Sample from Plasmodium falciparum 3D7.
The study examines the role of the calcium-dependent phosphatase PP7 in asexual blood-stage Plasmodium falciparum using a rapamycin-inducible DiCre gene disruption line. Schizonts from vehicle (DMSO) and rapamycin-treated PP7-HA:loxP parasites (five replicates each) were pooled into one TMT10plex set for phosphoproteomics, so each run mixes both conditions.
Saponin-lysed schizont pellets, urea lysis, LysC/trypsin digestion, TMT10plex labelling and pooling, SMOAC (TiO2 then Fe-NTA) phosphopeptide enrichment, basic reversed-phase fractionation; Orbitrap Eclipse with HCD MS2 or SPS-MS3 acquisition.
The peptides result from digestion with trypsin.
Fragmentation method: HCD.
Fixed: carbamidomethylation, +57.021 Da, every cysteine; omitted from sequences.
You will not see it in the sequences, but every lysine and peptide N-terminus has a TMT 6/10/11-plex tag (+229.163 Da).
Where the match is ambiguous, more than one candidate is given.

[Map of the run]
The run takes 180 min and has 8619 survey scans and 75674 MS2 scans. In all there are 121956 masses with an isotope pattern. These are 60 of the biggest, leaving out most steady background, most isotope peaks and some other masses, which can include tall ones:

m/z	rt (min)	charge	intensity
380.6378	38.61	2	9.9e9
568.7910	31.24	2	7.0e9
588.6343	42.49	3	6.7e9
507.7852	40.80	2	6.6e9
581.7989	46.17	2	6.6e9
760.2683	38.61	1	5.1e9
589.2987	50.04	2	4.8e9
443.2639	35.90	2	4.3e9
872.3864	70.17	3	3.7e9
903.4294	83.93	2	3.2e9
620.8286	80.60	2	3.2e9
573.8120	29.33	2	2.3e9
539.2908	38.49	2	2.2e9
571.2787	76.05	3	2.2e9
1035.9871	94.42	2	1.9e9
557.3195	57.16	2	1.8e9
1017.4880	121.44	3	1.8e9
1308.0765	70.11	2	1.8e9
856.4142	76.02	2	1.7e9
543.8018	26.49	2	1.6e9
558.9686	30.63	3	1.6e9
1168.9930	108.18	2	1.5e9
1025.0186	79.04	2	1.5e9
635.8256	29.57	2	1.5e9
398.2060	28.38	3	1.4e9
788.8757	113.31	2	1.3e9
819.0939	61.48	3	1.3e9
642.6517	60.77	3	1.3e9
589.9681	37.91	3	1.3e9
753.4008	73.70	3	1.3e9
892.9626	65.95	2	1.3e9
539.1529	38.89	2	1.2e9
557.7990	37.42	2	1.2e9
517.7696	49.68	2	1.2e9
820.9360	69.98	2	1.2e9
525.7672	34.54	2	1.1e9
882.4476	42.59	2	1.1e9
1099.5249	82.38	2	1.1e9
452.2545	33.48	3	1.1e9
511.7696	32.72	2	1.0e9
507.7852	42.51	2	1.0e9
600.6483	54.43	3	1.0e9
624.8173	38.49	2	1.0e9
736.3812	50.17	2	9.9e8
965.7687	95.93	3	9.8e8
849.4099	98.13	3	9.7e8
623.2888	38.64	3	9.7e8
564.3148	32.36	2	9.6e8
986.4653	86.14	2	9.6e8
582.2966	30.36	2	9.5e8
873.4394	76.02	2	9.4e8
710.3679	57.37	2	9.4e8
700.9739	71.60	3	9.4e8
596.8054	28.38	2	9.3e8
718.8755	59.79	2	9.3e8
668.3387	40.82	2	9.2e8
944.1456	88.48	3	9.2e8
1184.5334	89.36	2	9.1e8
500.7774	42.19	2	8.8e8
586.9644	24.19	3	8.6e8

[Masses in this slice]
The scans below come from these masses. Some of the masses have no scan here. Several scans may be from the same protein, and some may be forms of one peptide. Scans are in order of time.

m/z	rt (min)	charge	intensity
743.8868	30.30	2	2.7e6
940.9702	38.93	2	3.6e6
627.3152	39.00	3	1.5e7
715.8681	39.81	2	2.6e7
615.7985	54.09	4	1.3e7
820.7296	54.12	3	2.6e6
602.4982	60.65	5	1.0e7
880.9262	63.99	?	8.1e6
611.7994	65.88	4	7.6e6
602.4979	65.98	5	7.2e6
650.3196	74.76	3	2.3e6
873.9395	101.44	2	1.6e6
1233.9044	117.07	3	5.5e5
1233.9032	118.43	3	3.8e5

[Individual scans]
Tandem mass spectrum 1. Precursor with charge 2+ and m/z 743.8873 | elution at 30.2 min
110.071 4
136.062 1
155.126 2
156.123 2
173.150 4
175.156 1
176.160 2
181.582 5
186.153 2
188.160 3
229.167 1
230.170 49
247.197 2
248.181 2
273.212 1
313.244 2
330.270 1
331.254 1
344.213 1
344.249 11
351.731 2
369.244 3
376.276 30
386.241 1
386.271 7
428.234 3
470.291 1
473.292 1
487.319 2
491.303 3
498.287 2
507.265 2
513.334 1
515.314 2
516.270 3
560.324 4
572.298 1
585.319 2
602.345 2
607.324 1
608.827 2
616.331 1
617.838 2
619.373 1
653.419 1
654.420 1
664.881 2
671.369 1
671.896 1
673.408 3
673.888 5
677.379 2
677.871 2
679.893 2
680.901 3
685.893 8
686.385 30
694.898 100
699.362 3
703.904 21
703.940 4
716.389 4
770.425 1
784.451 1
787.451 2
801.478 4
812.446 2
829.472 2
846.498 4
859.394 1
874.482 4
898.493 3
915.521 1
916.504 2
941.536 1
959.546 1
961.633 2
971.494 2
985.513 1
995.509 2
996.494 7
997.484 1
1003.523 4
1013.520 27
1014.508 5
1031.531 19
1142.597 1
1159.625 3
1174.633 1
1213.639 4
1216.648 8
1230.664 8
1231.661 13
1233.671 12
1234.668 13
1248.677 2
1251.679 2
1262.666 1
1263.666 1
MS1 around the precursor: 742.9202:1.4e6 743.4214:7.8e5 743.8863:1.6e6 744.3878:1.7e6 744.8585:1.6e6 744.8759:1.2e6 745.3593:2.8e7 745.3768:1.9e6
Matched peaks: tag ion (230.170); y(1) (376.276); b(1) (386.271); y(2)-H2O (473.292); a(2) (487.319); y(2) (491.303); b(2)-NH3 (498.287); b(7)-H3PO4++ (507.265); b(2) (515.314); y(3)-H3PO4 (560.324); b(3)-NH3 (585.319); b(3) (602.345); y(4)-H3PO4 (673.408); precursor-H3PO4++ (694.898); b(4)-NH3 (699.362); b(4) (716.389); y(5)-H3PO4 (787.451); a(5) (801.478); b(5)-NH3 (812.446); b(5) (829.472); y(6)-H3PO4 (874.482); b(6)-H3PO4 (898.493); y(7)-H3PO4 (1003.523); b(7)-H3PO4 (1013.520)
ID: RESNLS(ph)DK, probability 0.99
From: Uncharacterized protein (PF3D7_1356100, Q8IDE1)

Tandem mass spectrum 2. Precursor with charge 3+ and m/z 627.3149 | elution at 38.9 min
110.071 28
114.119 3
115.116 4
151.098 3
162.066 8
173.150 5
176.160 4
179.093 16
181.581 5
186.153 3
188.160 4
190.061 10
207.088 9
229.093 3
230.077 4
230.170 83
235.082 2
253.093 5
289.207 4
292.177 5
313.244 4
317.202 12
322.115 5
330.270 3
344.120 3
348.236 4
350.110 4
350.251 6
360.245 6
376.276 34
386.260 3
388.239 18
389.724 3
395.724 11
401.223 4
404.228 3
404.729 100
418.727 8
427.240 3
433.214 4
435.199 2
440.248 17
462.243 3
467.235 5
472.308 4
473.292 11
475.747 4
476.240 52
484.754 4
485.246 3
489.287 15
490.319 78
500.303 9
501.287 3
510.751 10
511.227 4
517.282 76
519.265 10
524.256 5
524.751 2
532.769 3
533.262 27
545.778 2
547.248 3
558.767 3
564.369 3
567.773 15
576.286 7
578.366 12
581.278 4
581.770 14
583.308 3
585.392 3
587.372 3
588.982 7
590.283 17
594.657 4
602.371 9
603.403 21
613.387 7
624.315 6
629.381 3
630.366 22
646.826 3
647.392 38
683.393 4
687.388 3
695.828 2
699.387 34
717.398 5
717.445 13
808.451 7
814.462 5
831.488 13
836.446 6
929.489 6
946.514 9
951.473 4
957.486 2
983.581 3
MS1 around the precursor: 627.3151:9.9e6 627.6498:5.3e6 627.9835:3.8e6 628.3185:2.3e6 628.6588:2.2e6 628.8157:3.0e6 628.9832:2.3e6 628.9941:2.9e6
Matched peaks: imm H (110.071); int. NN (229.093); int. DN (230.077); tag ion (230.170); int. HD (253.093); a(1) (289.207); b(1) (317.202); int. DNN (344.120); a(2) (360.245); y(1) (376.276); b(2) (388.239); b(6)-H3PO4++ (418.727); y(2)-H2O (472.308); y(2)-NH3 (473.292); b(7)-H3PO4++ (476.240); a(3) (489.287); y(2) (490.319); b(3) (517.282); b(8)-H3PO4++ (533.262); y(3)-H2O (585.392); b(9)-H3PO4++ (590.283); precursor-H3PO4+++ (594.657); a(4) (602.371); y(3) (603.403); b(4) (630.366); b(10)-H3PO4++ (646.826); b(5)-H3PO4 (699.387); y(4) (717.445); y(5)-NH3 (814.462); y(5) (831.488); b(6)-H3PO4 (836.446); y(6)-NH3 (929.489); y(6) (946.514); b(7)-H3PO4 (951.473)
ID: SAELS(ph)HDNNINK, probability 0.99
From: Uncharacterized protein (PF3D7_1356100, Q8IDE1)

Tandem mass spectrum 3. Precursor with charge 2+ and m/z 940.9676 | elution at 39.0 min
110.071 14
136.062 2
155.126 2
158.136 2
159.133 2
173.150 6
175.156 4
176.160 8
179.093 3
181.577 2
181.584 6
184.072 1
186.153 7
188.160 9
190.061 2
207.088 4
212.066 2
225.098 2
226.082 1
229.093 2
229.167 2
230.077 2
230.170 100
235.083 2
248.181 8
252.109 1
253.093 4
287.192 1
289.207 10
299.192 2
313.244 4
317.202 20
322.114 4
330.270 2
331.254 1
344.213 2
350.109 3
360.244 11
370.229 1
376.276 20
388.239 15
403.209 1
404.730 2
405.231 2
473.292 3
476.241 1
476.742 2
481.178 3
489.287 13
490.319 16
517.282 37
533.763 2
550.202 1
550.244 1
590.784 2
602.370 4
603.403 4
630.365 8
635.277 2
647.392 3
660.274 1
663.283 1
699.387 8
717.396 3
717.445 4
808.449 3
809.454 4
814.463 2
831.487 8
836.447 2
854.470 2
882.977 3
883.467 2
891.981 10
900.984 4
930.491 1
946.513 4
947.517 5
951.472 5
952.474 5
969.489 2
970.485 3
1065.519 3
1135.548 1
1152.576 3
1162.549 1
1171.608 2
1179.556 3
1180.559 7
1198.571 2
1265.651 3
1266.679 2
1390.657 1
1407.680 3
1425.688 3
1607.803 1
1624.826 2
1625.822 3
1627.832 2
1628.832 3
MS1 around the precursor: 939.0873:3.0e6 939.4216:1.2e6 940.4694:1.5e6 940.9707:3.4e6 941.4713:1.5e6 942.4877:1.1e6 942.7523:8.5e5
Matched peaks: imm H (110.071); int. HD-CO (225.098); int. NN (229.093); int. DN (230.077); tag ion (230.170); int. HD (253.093); a(1) (289.207); b(1) (317.202); a(2) (360.244); b(2)-H2O (370.229); y(1) (376.276); b(2) (388.239); y(2)-NH3 (473.292); b(7)-H3PO4++ (476.241); b(7)-H3PO4++ isotope (476.742); int. HDNN (481.178); a(3) (489.287); y(2) (490.319); b(3) (517.282); a(4) (602.370); y(3) (603.403); b(4) (630.365); b(5)-H3PO4 (699.387); y(4) (717.445); y(5)-NH3 (814.463); y(5) (831.487); b(6)-H3PO4 (836.447); y(6) (946.513); y(6) isotope (947.517); b(7)-H3PO4 (951.472); b(7)-H3PO4 isotope (952.474); b(8)-H3PO4 (1065.519); b(9)-H3PO4 (1179.556); b(9)-H3PO4 isotope (1180.559)
ID: SAELS(ph)HDNNINK via the M+1 peak, probability 0.99
From: Uncharacterized protein (PF3D7_1356100, Q8IDE1)

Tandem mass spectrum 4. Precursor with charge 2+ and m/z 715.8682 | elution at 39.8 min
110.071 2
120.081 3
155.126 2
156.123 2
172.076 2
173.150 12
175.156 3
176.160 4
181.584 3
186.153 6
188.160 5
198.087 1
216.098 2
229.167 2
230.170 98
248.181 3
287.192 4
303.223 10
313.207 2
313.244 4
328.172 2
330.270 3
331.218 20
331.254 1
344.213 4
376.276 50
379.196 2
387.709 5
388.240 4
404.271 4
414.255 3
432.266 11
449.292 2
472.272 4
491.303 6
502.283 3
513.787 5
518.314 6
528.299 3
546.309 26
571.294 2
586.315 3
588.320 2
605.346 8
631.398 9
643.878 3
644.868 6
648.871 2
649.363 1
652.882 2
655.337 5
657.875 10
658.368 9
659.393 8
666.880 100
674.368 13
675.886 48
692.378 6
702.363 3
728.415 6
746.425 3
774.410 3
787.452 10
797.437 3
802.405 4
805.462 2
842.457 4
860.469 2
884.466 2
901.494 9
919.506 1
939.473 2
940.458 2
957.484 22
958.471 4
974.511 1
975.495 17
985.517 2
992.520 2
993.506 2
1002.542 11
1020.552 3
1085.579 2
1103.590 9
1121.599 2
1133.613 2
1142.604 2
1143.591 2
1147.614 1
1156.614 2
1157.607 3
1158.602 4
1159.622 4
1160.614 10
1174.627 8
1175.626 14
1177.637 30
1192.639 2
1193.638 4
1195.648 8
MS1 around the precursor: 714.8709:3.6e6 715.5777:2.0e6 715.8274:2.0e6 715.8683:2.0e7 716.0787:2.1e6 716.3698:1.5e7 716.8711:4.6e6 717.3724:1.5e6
Matched peaks: int. TN-H2O (198.087); int. TN (216.098); tag ion (230.170); a(1) (303.223); b(1) (331.218); y(1) (376.276); a(2) (404.271); b(2)-H2O (414.255); b(2) (432.266); y(2) (491.303); a(3) (518.314); b(3)-H2O (528.299); b(3) (546.309); y(3)-NH3 (588.320); y(3) (605.346); a(4) (631.398); b(4) (659.393); precursor-H3PO4++ (666.880); y(4)-H3PO4 (674.368); b(5)-H3PO4 (728.415); y(5)-H3PO4 (787.452); b(6)-H3PO4 (842.457); y(6)-H3PO4 (901.494); b(7)-H3PO4 (957.484); y(7)-H3PO4 (1002.542)
ID: TTNIS(ph)NDK, probability 0.99
From: Uncharacterized protein (PF3D7_1356100, Q8IDE1)

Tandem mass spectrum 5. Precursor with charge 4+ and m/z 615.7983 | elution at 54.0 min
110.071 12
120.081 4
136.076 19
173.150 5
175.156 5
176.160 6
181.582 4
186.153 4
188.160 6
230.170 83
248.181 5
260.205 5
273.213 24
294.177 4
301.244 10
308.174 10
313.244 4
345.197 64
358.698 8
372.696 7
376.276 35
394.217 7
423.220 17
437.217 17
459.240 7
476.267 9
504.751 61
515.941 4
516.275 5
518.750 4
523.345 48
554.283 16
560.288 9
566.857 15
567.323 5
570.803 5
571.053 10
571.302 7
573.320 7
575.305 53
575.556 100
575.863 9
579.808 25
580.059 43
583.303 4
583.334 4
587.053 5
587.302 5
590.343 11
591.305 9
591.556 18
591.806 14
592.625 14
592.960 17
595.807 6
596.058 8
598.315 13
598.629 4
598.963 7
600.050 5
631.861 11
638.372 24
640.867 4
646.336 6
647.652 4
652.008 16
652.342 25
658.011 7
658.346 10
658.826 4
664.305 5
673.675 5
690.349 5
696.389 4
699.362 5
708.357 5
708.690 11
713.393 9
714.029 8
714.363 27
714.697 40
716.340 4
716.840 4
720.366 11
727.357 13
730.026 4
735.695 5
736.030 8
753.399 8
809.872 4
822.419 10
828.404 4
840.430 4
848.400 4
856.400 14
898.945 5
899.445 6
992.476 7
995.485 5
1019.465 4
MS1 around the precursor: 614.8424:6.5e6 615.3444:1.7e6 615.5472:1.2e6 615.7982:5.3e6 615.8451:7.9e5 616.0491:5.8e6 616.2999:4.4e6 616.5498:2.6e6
Matched peaks: imm F (120.081); imm Y (136.076); tag ion (230.170); b(3)++ (308.174); b(1) (345.197); b(4)++ (372.696); y(1) (376.276); b(5)++ (437.217); b(2) (459.240); b(6)++ (518.750); y(2) (523.345); y(6)-H3PO4++ (590.343); precursor-H3PO4++++ (591.305); precursor-H3PO4++++ isotope (591.556); precursor-H3PO4++++ 2nd isotope (591.806); b(3)-NH3 (598.315); y(3) (638.372); b(4)-NH3 (727.357); y(4) (753.399); y(5)-H3PO4 (822.419); b(5)-NH3 (856.400); y(11)-H2O++ (992.476); b(6)-NH3 (1019.465)
ID: DNREEYM(ox)KS(ph)DDFK, probability 0.95
From: Magnesium transporter (PF3D7_1427600, Q8ILI8)

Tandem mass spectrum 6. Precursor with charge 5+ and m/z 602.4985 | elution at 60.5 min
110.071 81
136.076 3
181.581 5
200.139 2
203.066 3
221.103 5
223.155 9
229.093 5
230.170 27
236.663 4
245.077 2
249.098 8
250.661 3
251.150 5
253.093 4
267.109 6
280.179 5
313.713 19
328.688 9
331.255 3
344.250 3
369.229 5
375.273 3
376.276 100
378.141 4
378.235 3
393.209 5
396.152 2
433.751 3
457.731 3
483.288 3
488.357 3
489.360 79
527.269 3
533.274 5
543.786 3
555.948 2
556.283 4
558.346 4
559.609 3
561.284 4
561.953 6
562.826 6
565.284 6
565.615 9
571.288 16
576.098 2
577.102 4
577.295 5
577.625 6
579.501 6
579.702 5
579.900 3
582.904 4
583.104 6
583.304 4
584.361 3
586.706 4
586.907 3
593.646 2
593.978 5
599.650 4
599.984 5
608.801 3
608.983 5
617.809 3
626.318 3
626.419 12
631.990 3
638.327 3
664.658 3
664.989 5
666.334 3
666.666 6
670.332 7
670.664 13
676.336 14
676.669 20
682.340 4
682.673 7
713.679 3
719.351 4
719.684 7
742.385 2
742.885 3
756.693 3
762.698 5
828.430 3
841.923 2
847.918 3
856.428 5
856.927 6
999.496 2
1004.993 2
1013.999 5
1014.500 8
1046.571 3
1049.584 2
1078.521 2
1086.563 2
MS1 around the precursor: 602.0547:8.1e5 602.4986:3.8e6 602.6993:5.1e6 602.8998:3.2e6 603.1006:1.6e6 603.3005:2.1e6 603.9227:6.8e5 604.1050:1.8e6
Matched peaks: imm H (110.071); imm Y (136.076); int. SD (203.066); int. IH-CO (223.155); int. NN (229.093); tag ion (230.170); int. DE (245.077); int. EH-H2O (249.098); b(2)++ (250.661); int. IH (251.150); int. EH (267.109); y(3)++ (313.713); b(4)-H3PO4++ (328.688); y(4)-H2O++ (369.229); y(1) (376.276); int. EEH-H2O (378.141); y(4)++ (378.235); b(5)-H3PO4++ (393.209); int. EEH (396.152); y(5)-H2O++ (433.751); b(6)-H3PO4++ (457.731); b(2)-NH3 (483.288); y(2) (489.360); y(7)++ (543.786); precursor-H3PO4^5 (582.904); precursor-H3PO4^5 isotope (583.104); precursor-H3PO4^5 2nd isotope (583.304); y(3) (626.419); b(10)-H3PO4++ (742.385); b(10)-H3PO4++ isotope (742.885); b(12)-H3PO4++ (856.428); b(12)-H3PO4++ isotope (856.927); b(15)-H3PO4++ (1013.999); b(15)-H3PO4++ isotope (1014.500); b(16)-H3PO4++ (1078.521); y(7) (1086.563)
ID: RNSS(ph)EEYRIHNNISDEEHIK, probability 0.65 / RNS(ph)SEEYRIHNNISDEEHIK, probability 0.35
From: Magnesium transporter (PF3D7_1427600, Q8ILI8)

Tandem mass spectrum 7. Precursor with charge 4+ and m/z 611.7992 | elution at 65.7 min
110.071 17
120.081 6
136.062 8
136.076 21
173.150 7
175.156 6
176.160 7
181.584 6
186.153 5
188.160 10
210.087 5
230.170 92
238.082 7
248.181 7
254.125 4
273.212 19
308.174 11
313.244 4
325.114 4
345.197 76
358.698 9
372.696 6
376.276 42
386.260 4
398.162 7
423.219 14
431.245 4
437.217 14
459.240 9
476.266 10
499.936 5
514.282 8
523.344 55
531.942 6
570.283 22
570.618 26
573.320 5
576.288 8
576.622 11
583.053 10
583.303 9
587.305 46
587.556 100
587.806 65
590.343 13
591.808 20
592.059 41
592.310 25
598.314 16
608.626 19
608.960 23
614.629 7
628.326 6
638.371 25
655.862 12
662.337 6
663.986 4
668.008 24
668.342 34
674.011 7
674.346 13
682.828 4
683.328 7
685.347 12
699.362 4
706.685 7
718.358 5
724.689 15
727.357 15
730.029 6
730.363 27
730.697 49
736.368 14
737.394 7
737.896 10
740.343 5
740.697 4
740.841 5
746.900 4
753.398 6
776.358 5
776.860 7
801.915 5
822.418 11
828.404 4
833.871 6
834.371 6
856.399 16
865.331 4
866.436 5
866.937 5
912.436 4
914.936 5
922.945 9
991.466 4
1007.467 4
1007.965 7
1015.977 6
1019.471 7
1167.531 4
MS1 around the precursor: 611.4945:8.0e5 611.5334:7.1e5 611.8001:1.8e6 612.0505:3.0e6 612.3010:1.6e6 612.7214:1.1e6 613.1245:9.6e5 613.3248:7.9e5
Compared with scan 5, this peptide measures about 16.00 Da lighter. Recurring here: that scan's b(2), b(3)++, b(4)++, b(5)++, y(1), y(2), y(3) and y(4).
Matched peaks: imm F (120.081); imm Y (136.076); tag ion (230.170); b(3)++ (308.174); b(1) (345.197); b(4)++ (372.696); y(1) (376.276); a(2) (431.245); b(5)++ (437.217); b(2) (459.240); y(2) (523.344); precursor-H3PO4++++ (587.305); precursor-H3PO4++++ isotope (587.556); precursor-H3PO4++++ 2nd isotope (587.806); y(6)-H3PO4++ (590.343); b(3)-NH3 (598.314); y(3) (638.371); y(7)-H3PO4++ (655.862); b(4)-NH3 (727.357); y(4)-NH3 (736.368); y(8)-H3PO4++ (737.394); y(8)-H3PO4++ isotope (737.896); y(4) (753.398); y(9)-H3PO4++ (801.915); y(5)-H3PO4 (822.418); b(5)-NH3 (856.399); y(10)-H3PO4++ (866.436); y(10)-H3PO4++ isotope (866.937); b(11)-H3PO4++ (912.436); b(6)-NH3 (1019.471); b(7) (1167.531)
ID: DNREEYMKS(ph)DDFK, probability 0.99
From: Magnesium transporter (PF3D7_1427600, Q8ILI8)

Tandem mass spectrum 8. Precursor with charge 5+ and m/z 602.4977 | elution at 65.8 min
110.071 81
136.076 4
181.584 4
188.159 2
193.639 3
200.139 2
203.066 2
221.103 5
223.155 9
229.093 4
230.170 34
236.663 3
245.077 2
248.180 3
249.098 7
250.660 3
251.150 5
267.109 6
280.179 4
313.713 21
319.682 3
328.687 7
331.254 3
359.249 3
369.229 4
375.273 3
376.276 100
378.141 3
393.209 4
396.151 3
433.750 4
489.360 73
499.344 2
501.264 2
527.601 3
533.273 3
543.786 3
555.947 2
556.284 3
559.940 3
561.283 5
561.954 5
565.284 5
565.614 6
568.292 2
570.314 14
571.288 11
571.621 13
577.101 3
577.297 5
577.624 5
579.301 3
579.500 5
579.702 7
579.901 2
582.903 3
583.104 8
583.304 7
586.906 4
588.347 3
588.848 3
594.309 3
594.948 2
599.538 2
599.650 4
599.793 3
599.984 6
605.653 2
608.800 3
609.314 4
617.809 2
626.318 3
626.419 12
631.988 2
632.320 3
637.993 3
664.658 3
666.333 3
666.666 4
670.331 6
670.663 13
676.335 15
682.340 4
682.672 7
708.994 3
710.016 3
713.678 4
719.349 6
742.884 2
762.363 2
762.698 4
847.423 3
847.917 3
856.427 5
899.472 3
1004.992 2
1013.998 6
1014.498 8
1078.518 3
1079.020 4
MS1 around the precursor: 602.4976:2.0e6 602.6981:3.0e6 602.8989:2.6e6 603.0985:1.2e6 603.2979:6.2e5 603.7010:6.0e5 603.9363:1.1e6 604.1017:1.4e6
Matched peaks: imm H (110.071); imm Y (136.076); b(1)++ (193.639); int. SD (203.066); int. IH-CO (223.155); int. NN (229.093); tag ion (230.170); int. DE (245.077); int. EH-H2O (249.098); b(2)++ (250.660); int. IH (251.150); int. EH (267.109); y(3)++ (313.713); b(4)-H3PO4++ (328.687); y(1)-NH3 (359.249); y(4)-H2O++ (369.229); y(1) (376.276); int. EEH-H2O (378.141); b(5)-H3PO4++ (393.209); int. EEH (396.151); y(5)-H2O++ (433.750); y(2) (489.360); y(7)++ (543.786); b(3)-NH3 (570.314); precursor-H3PO4^5 (582.903); precursor-H3PO4^5 isotope (583.104); precursor-H3PO4^5 2nd isotope (583.304); y(3) (626.419); b(15)+++ (708.994); b(12)-H3PO4++ (856.427); b(15)-H3PO4++ (1013.998); b(15)-H3PO4++ isotope (1014.498); b(16)-H3PO4++ (1078.518); b(16)-H3PO4++ isotope (1079.020)
ID: RNSS(ph)EEYRIHNNISDEEHIK, probability 0.75 / RNS(ph)SEEYRIHNNISDEEHIK, probability 0.20
From: Magnesium transporter (PF3D7_1427600, Q8ILI8)

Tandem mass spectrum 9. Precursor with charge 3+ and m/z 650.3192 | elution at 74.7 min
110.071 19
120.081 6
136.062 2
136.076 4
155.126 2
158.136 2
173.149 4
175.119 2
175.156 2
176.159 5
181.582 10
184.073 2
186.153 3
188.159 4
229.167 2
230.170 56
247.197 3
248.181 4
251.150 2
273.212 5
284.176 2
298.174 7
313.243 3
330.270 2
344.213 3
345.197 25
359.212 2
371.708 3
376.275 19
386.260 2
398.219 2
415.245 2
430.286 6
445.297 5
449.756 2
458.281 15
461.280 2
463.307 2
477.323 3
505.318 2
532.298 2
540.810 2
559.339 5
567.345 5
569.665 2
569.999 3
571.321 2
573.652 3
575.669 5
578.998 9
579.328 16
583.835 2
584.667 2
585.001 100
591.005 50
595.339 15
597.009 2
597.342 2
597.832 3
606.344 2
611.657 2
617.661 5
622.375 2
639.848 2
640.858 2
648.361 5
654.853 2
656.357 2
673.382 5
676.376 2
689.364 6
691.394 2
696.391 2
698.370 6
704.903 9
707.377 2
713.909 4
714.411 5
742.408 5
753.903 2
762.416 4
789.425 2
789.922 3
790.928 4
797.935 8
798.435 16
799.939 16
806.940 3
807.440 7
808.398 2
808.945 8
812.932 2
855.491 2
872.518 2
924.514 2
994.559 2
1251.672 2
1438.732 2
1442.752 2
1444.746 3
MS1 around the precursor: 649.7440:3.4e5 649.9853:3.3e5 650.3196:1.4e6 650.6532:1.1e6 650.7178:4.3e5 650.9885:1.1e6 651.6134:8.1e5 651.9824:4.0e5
Matched peaks: imm H (110.071); imm F (120.081); tag ion (230.170); b(3)++ (298.174); b(1) (345.197); b(4)++ (371.708); y(1) (376.275); int. IHF (398.219); y(5)-H3PO4++ (415.245); a(2) (430.286); y(2)-H3PO4 (445.297); b(2) (458.281); b(7)-H3PO4++ (540.810); y(3)-H3PO4 (559.339); a(3) (567.345); b(3) (595.339); b(8)-H3PO4++ (597.832); precursor-H3PO4+++ (617.661); b(9)-H3PO4++ (654.853); y(4)-H3PO4 (673.382); a(4) (714.411); b(4) (742.408); b(5) (855.491); b(6)-H3PO4 (924.514)
ID: DIHFLS(ph)RNNS(ph)K, probability 0.99
From: Uncharacterized protein (PF3D7_1356100, Q8IDE1)

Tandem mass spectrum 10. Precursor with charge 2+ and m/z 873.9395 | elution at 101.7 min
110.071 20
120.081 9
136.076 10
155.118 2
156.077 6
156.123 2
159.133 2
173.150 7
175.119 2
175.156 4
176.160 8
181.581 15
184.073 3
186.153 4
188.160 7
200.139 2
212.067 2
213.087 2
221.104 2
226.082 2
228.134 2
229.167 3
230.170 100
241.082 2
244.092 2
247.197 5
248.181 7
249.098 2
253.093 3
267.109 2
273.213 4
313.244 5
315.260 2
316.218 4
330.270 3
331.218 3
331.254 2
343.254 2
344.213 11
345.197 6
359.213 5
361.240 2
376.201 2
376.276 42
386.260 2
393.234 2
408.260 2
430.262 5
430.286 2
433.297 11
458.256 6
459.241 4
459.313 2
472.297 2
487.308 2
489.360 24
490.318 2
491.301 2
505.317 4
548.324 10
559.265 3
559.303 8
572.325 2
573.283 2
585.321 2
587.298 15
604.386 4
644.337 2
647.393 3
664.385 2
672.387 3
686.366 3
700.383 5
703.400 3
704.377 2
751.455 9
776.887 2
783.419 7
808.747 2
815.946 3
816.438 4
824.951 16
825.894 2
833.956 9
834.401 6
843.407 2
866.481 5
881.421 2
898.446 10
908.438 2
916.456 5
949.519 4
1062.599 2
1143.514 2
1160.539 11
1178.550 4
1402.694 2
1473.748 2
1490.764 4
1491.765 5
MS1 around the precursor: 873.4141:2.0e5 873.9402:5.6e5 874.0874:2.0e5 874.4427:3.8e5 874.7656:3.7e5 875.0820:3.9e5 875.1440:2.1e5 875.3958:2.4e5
Matched peaks: imm F (120.081); tag ion (230.170); a(1) (316.218); b(1) (344.213); y(1) (376.276); a(2) (430.262); b(2) (458.256); y(2) (489.360); a(3) (559.303); b(3) (587.298); y(3) (604.386); a(4) (672.387); b(4) (700.383); y(4) (751.455); b(5)-H3PO4 (783.419); precursor-H3PO4++ (824.951); y(5) (866.481); b(6)-H3PO4 (898.446); y(6)-H3PO4 (949.519); y(7)-H3PO4 (1062.599); b(8)-H3PO4 (1160.539)
ID: NNELT(ph)DFDIK, probability 0.99
From: Zinc finger protein, putative (PF3D7_0912100, Q8I331)

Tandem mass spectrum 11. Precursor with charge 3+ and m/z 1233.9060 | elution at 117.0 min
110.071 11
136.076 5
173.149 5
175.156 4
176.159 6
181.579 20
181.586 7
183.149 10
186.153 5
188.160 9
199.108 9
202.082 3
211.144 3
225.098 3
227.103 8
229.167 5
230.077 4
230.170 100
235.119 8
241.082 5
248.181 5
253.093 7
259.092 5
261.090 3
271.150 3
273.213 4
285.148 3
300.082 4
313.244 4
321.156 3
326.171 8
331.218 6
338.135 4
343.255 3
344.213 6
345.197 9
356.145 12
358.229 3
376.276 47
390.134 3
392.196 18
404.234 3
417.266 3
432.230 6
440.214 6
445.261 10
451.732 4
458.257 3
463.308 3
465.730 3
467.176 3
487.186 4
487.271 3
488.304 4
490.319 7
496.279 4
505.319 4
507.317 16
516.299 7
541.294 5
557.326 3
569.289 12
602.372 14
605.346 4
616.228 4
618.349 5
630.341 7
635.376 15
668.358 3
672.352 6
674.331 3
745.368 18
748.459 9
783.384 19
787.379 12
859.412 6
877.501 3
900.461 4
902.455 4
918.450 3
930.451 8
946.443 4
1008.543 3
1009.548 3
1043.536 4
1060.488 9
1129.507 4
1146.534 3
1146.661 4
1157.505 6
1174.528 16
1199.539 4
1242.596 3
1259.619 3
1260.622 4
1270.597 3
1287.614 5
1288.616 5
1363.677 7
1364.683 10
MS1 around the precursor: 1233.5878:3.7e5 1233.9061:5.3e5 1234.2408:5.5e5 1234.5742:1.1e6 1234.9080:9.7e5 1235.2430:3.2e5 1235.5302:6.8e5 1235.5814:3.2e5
Matched peaks: tag ion (230.170); int. PID (326.171); b(1) (331.218); int. EPE-H2O (338.135); int. EPE (356.145); y(1) (376.276); int. EEM (390.134); a(2) (417.266); int. PIDN (440.214); b(2) (445.261); int. PEEM (487.186); a(3) (488.304); y(2) (507.317); b(3) (516.299); int. PEEME (616.228); y(3)-NH3 (618.349); b(4) (630.341); y(3) (635.376); b(5) (745.368); y(4) (748.459); b(6) (859.412); y(5) (877.501); a(7) (918.450); b(7) (946.443); y(6) (1008.543); y(6) isotope (1009.548); b(8) (1060.488); a(9) (1146.534); b(9)-NH3 (1157.505); b(9) (1174.528); a(10) (1259.619); a(10) isotope (1260.622); b(10)-NH3 (1270.597); b(10) (1287.614); b(10) isotope (1288.616); y(9) (1363.677); y(9) isotope (1364.683)
ID: TNANDNSNNLPIDNSS(ph)NIEPEEMEIQMK, probability 0.50 / TNANDNSNNLPIDNS(ph)SNIEPEEMEIQMK, probability 0.45
From: Uncharacterized protein (PF3D7_1356100, Q8IDE1)

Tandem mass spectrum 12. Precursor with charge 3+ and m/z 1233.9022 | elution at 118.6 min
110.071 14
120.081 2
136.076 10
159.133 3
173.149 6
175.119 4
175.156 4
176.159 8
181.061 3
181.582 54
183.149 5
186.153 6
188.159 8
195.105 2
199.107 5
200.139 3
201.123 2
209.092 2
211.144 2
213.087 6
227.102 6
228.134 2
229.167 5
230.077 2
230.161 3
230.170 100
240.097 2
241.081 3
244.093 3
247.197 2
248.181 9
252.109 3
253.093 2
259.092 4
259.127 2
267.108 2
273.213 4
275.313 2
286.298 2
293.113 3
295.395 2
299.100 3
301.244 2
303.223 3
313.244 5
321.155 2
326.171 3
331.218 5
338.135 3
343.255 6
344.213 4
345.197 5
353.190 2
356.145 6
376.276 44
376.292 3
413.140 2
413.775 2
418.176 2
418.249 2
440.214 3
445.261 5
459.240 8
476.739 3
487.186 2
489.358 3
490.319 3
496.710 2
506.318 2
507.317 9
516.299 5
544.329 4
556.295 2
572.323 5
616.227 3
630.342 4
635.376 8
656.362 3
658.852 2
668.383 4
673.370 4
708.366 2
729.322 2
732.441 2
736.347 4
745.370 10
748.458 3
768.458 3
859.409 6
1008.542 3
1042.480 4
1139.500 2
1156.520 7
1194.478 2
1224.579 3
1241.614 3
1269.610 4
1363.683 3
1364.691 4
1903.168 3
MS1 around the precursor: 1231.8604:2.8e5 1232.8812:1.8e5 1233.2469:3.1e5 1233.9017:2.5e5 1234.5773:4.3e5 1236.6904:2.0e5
Matched peaks: tag ion (230.170); a(1) (303.223); int. PID (326.171); b(1) (331.218); int. EPE-H2O (338.135); int. EPE (356.145); y(1) (376.276); int. PIDN (440.214); b(2) (445.261); int. PEEM (487.186); y(2) (507.317); b(3) (516.299); int. PEEME (616.227); b(4) (630.342); y(3) (635.376); b(5) (745.370); y(4) (748.458); b(6) (859.409); y(6) (1008.542); b(8)-H3PO4 (1042.480); b(9)-H3PO4 (1156.520); b(10)-H3PO4 (1269.610); y(9) (1363.683); y(9) isotope (1364.691)
ID: TNANDNS(ph)NNLPIDNSSNIEPEEMEIQMK, probability 0.95
From: Uncharacterized protein (PF3D7_1356100, Q8IDE1)

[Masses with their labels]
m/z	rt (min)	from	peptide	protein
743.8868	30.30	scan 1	RESNLS(ph)DK	Uncharacterized protein (Q8IDE1)
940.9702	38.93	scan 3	SAELS(ph)HDNNINK via the M+1 peak	Uncharacterized protein (Q8IDE1)
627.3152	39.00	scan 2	SAELS(ph)HDNNINK	Uncharacterized protein (Q8IDE1)
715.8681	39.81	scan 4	TTNIS(ph)NDK	Uncharacterized protein (Q8IDE1)
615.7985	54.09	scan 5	DNREEYM(ox)KS(ph)DDFK	Magnesium transporter (Q8ILI8)
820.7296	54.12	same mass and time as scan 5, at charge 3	DNREEYM(ox)KS(ph)DDFK	Magnesium transporter (Q8ILI8)
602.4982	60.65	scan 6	RNSS(ph)EEYRIHNNISDEEHIK (site uncertain)	Magnesium transporter (Q8ILI8)
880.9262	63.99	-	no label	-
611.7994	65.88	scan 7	DNREEYMKS(ph)DDFK	Magnesium transporter (Q8ILI8)
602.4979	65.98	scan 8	RNSS(ph)EEYRIHNNISDEEHIK (site uncertain)	Magnesium transporter (Q8ILI8)
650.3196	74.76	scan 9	DIHFLS(ph)RNNS(ph)K	Uncharacterized protein (Q8IDE1)
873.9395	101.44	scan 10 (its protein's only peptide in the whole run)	NNELT(ph)DFDIK	Zinc finger protein, putative (Q8I331) (rests on one peptide)
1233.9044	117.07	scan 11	TNANDNSNNLPIDNSS(ph)NIEPEEMEIQMK (site uncertain)	Uncharacterized protein (Q8IDE1)
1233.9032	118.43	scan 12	TNANDNS(ph)NNLPIDNSSNIEPEEMEIQMK	Uncharacterized protein (Q8IDE1)

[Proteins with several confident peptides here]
- Scans 1, 2, 3, 4, 9, 11 and 12: 5 peptides of Uncharacterized protein (PF3D7_1356100, Q8IDE1). These scans cover residues 230-237, 340-350, 708-719, 737-764 and 899-906 of its 964 residues.
- Scans 5, 6, 7 and 8: 2 peptides of Magnesium transporter (PF3D7_1427600, Q8ILI8). These scans cover residues 73-92 and 117-129 of its 478 residues.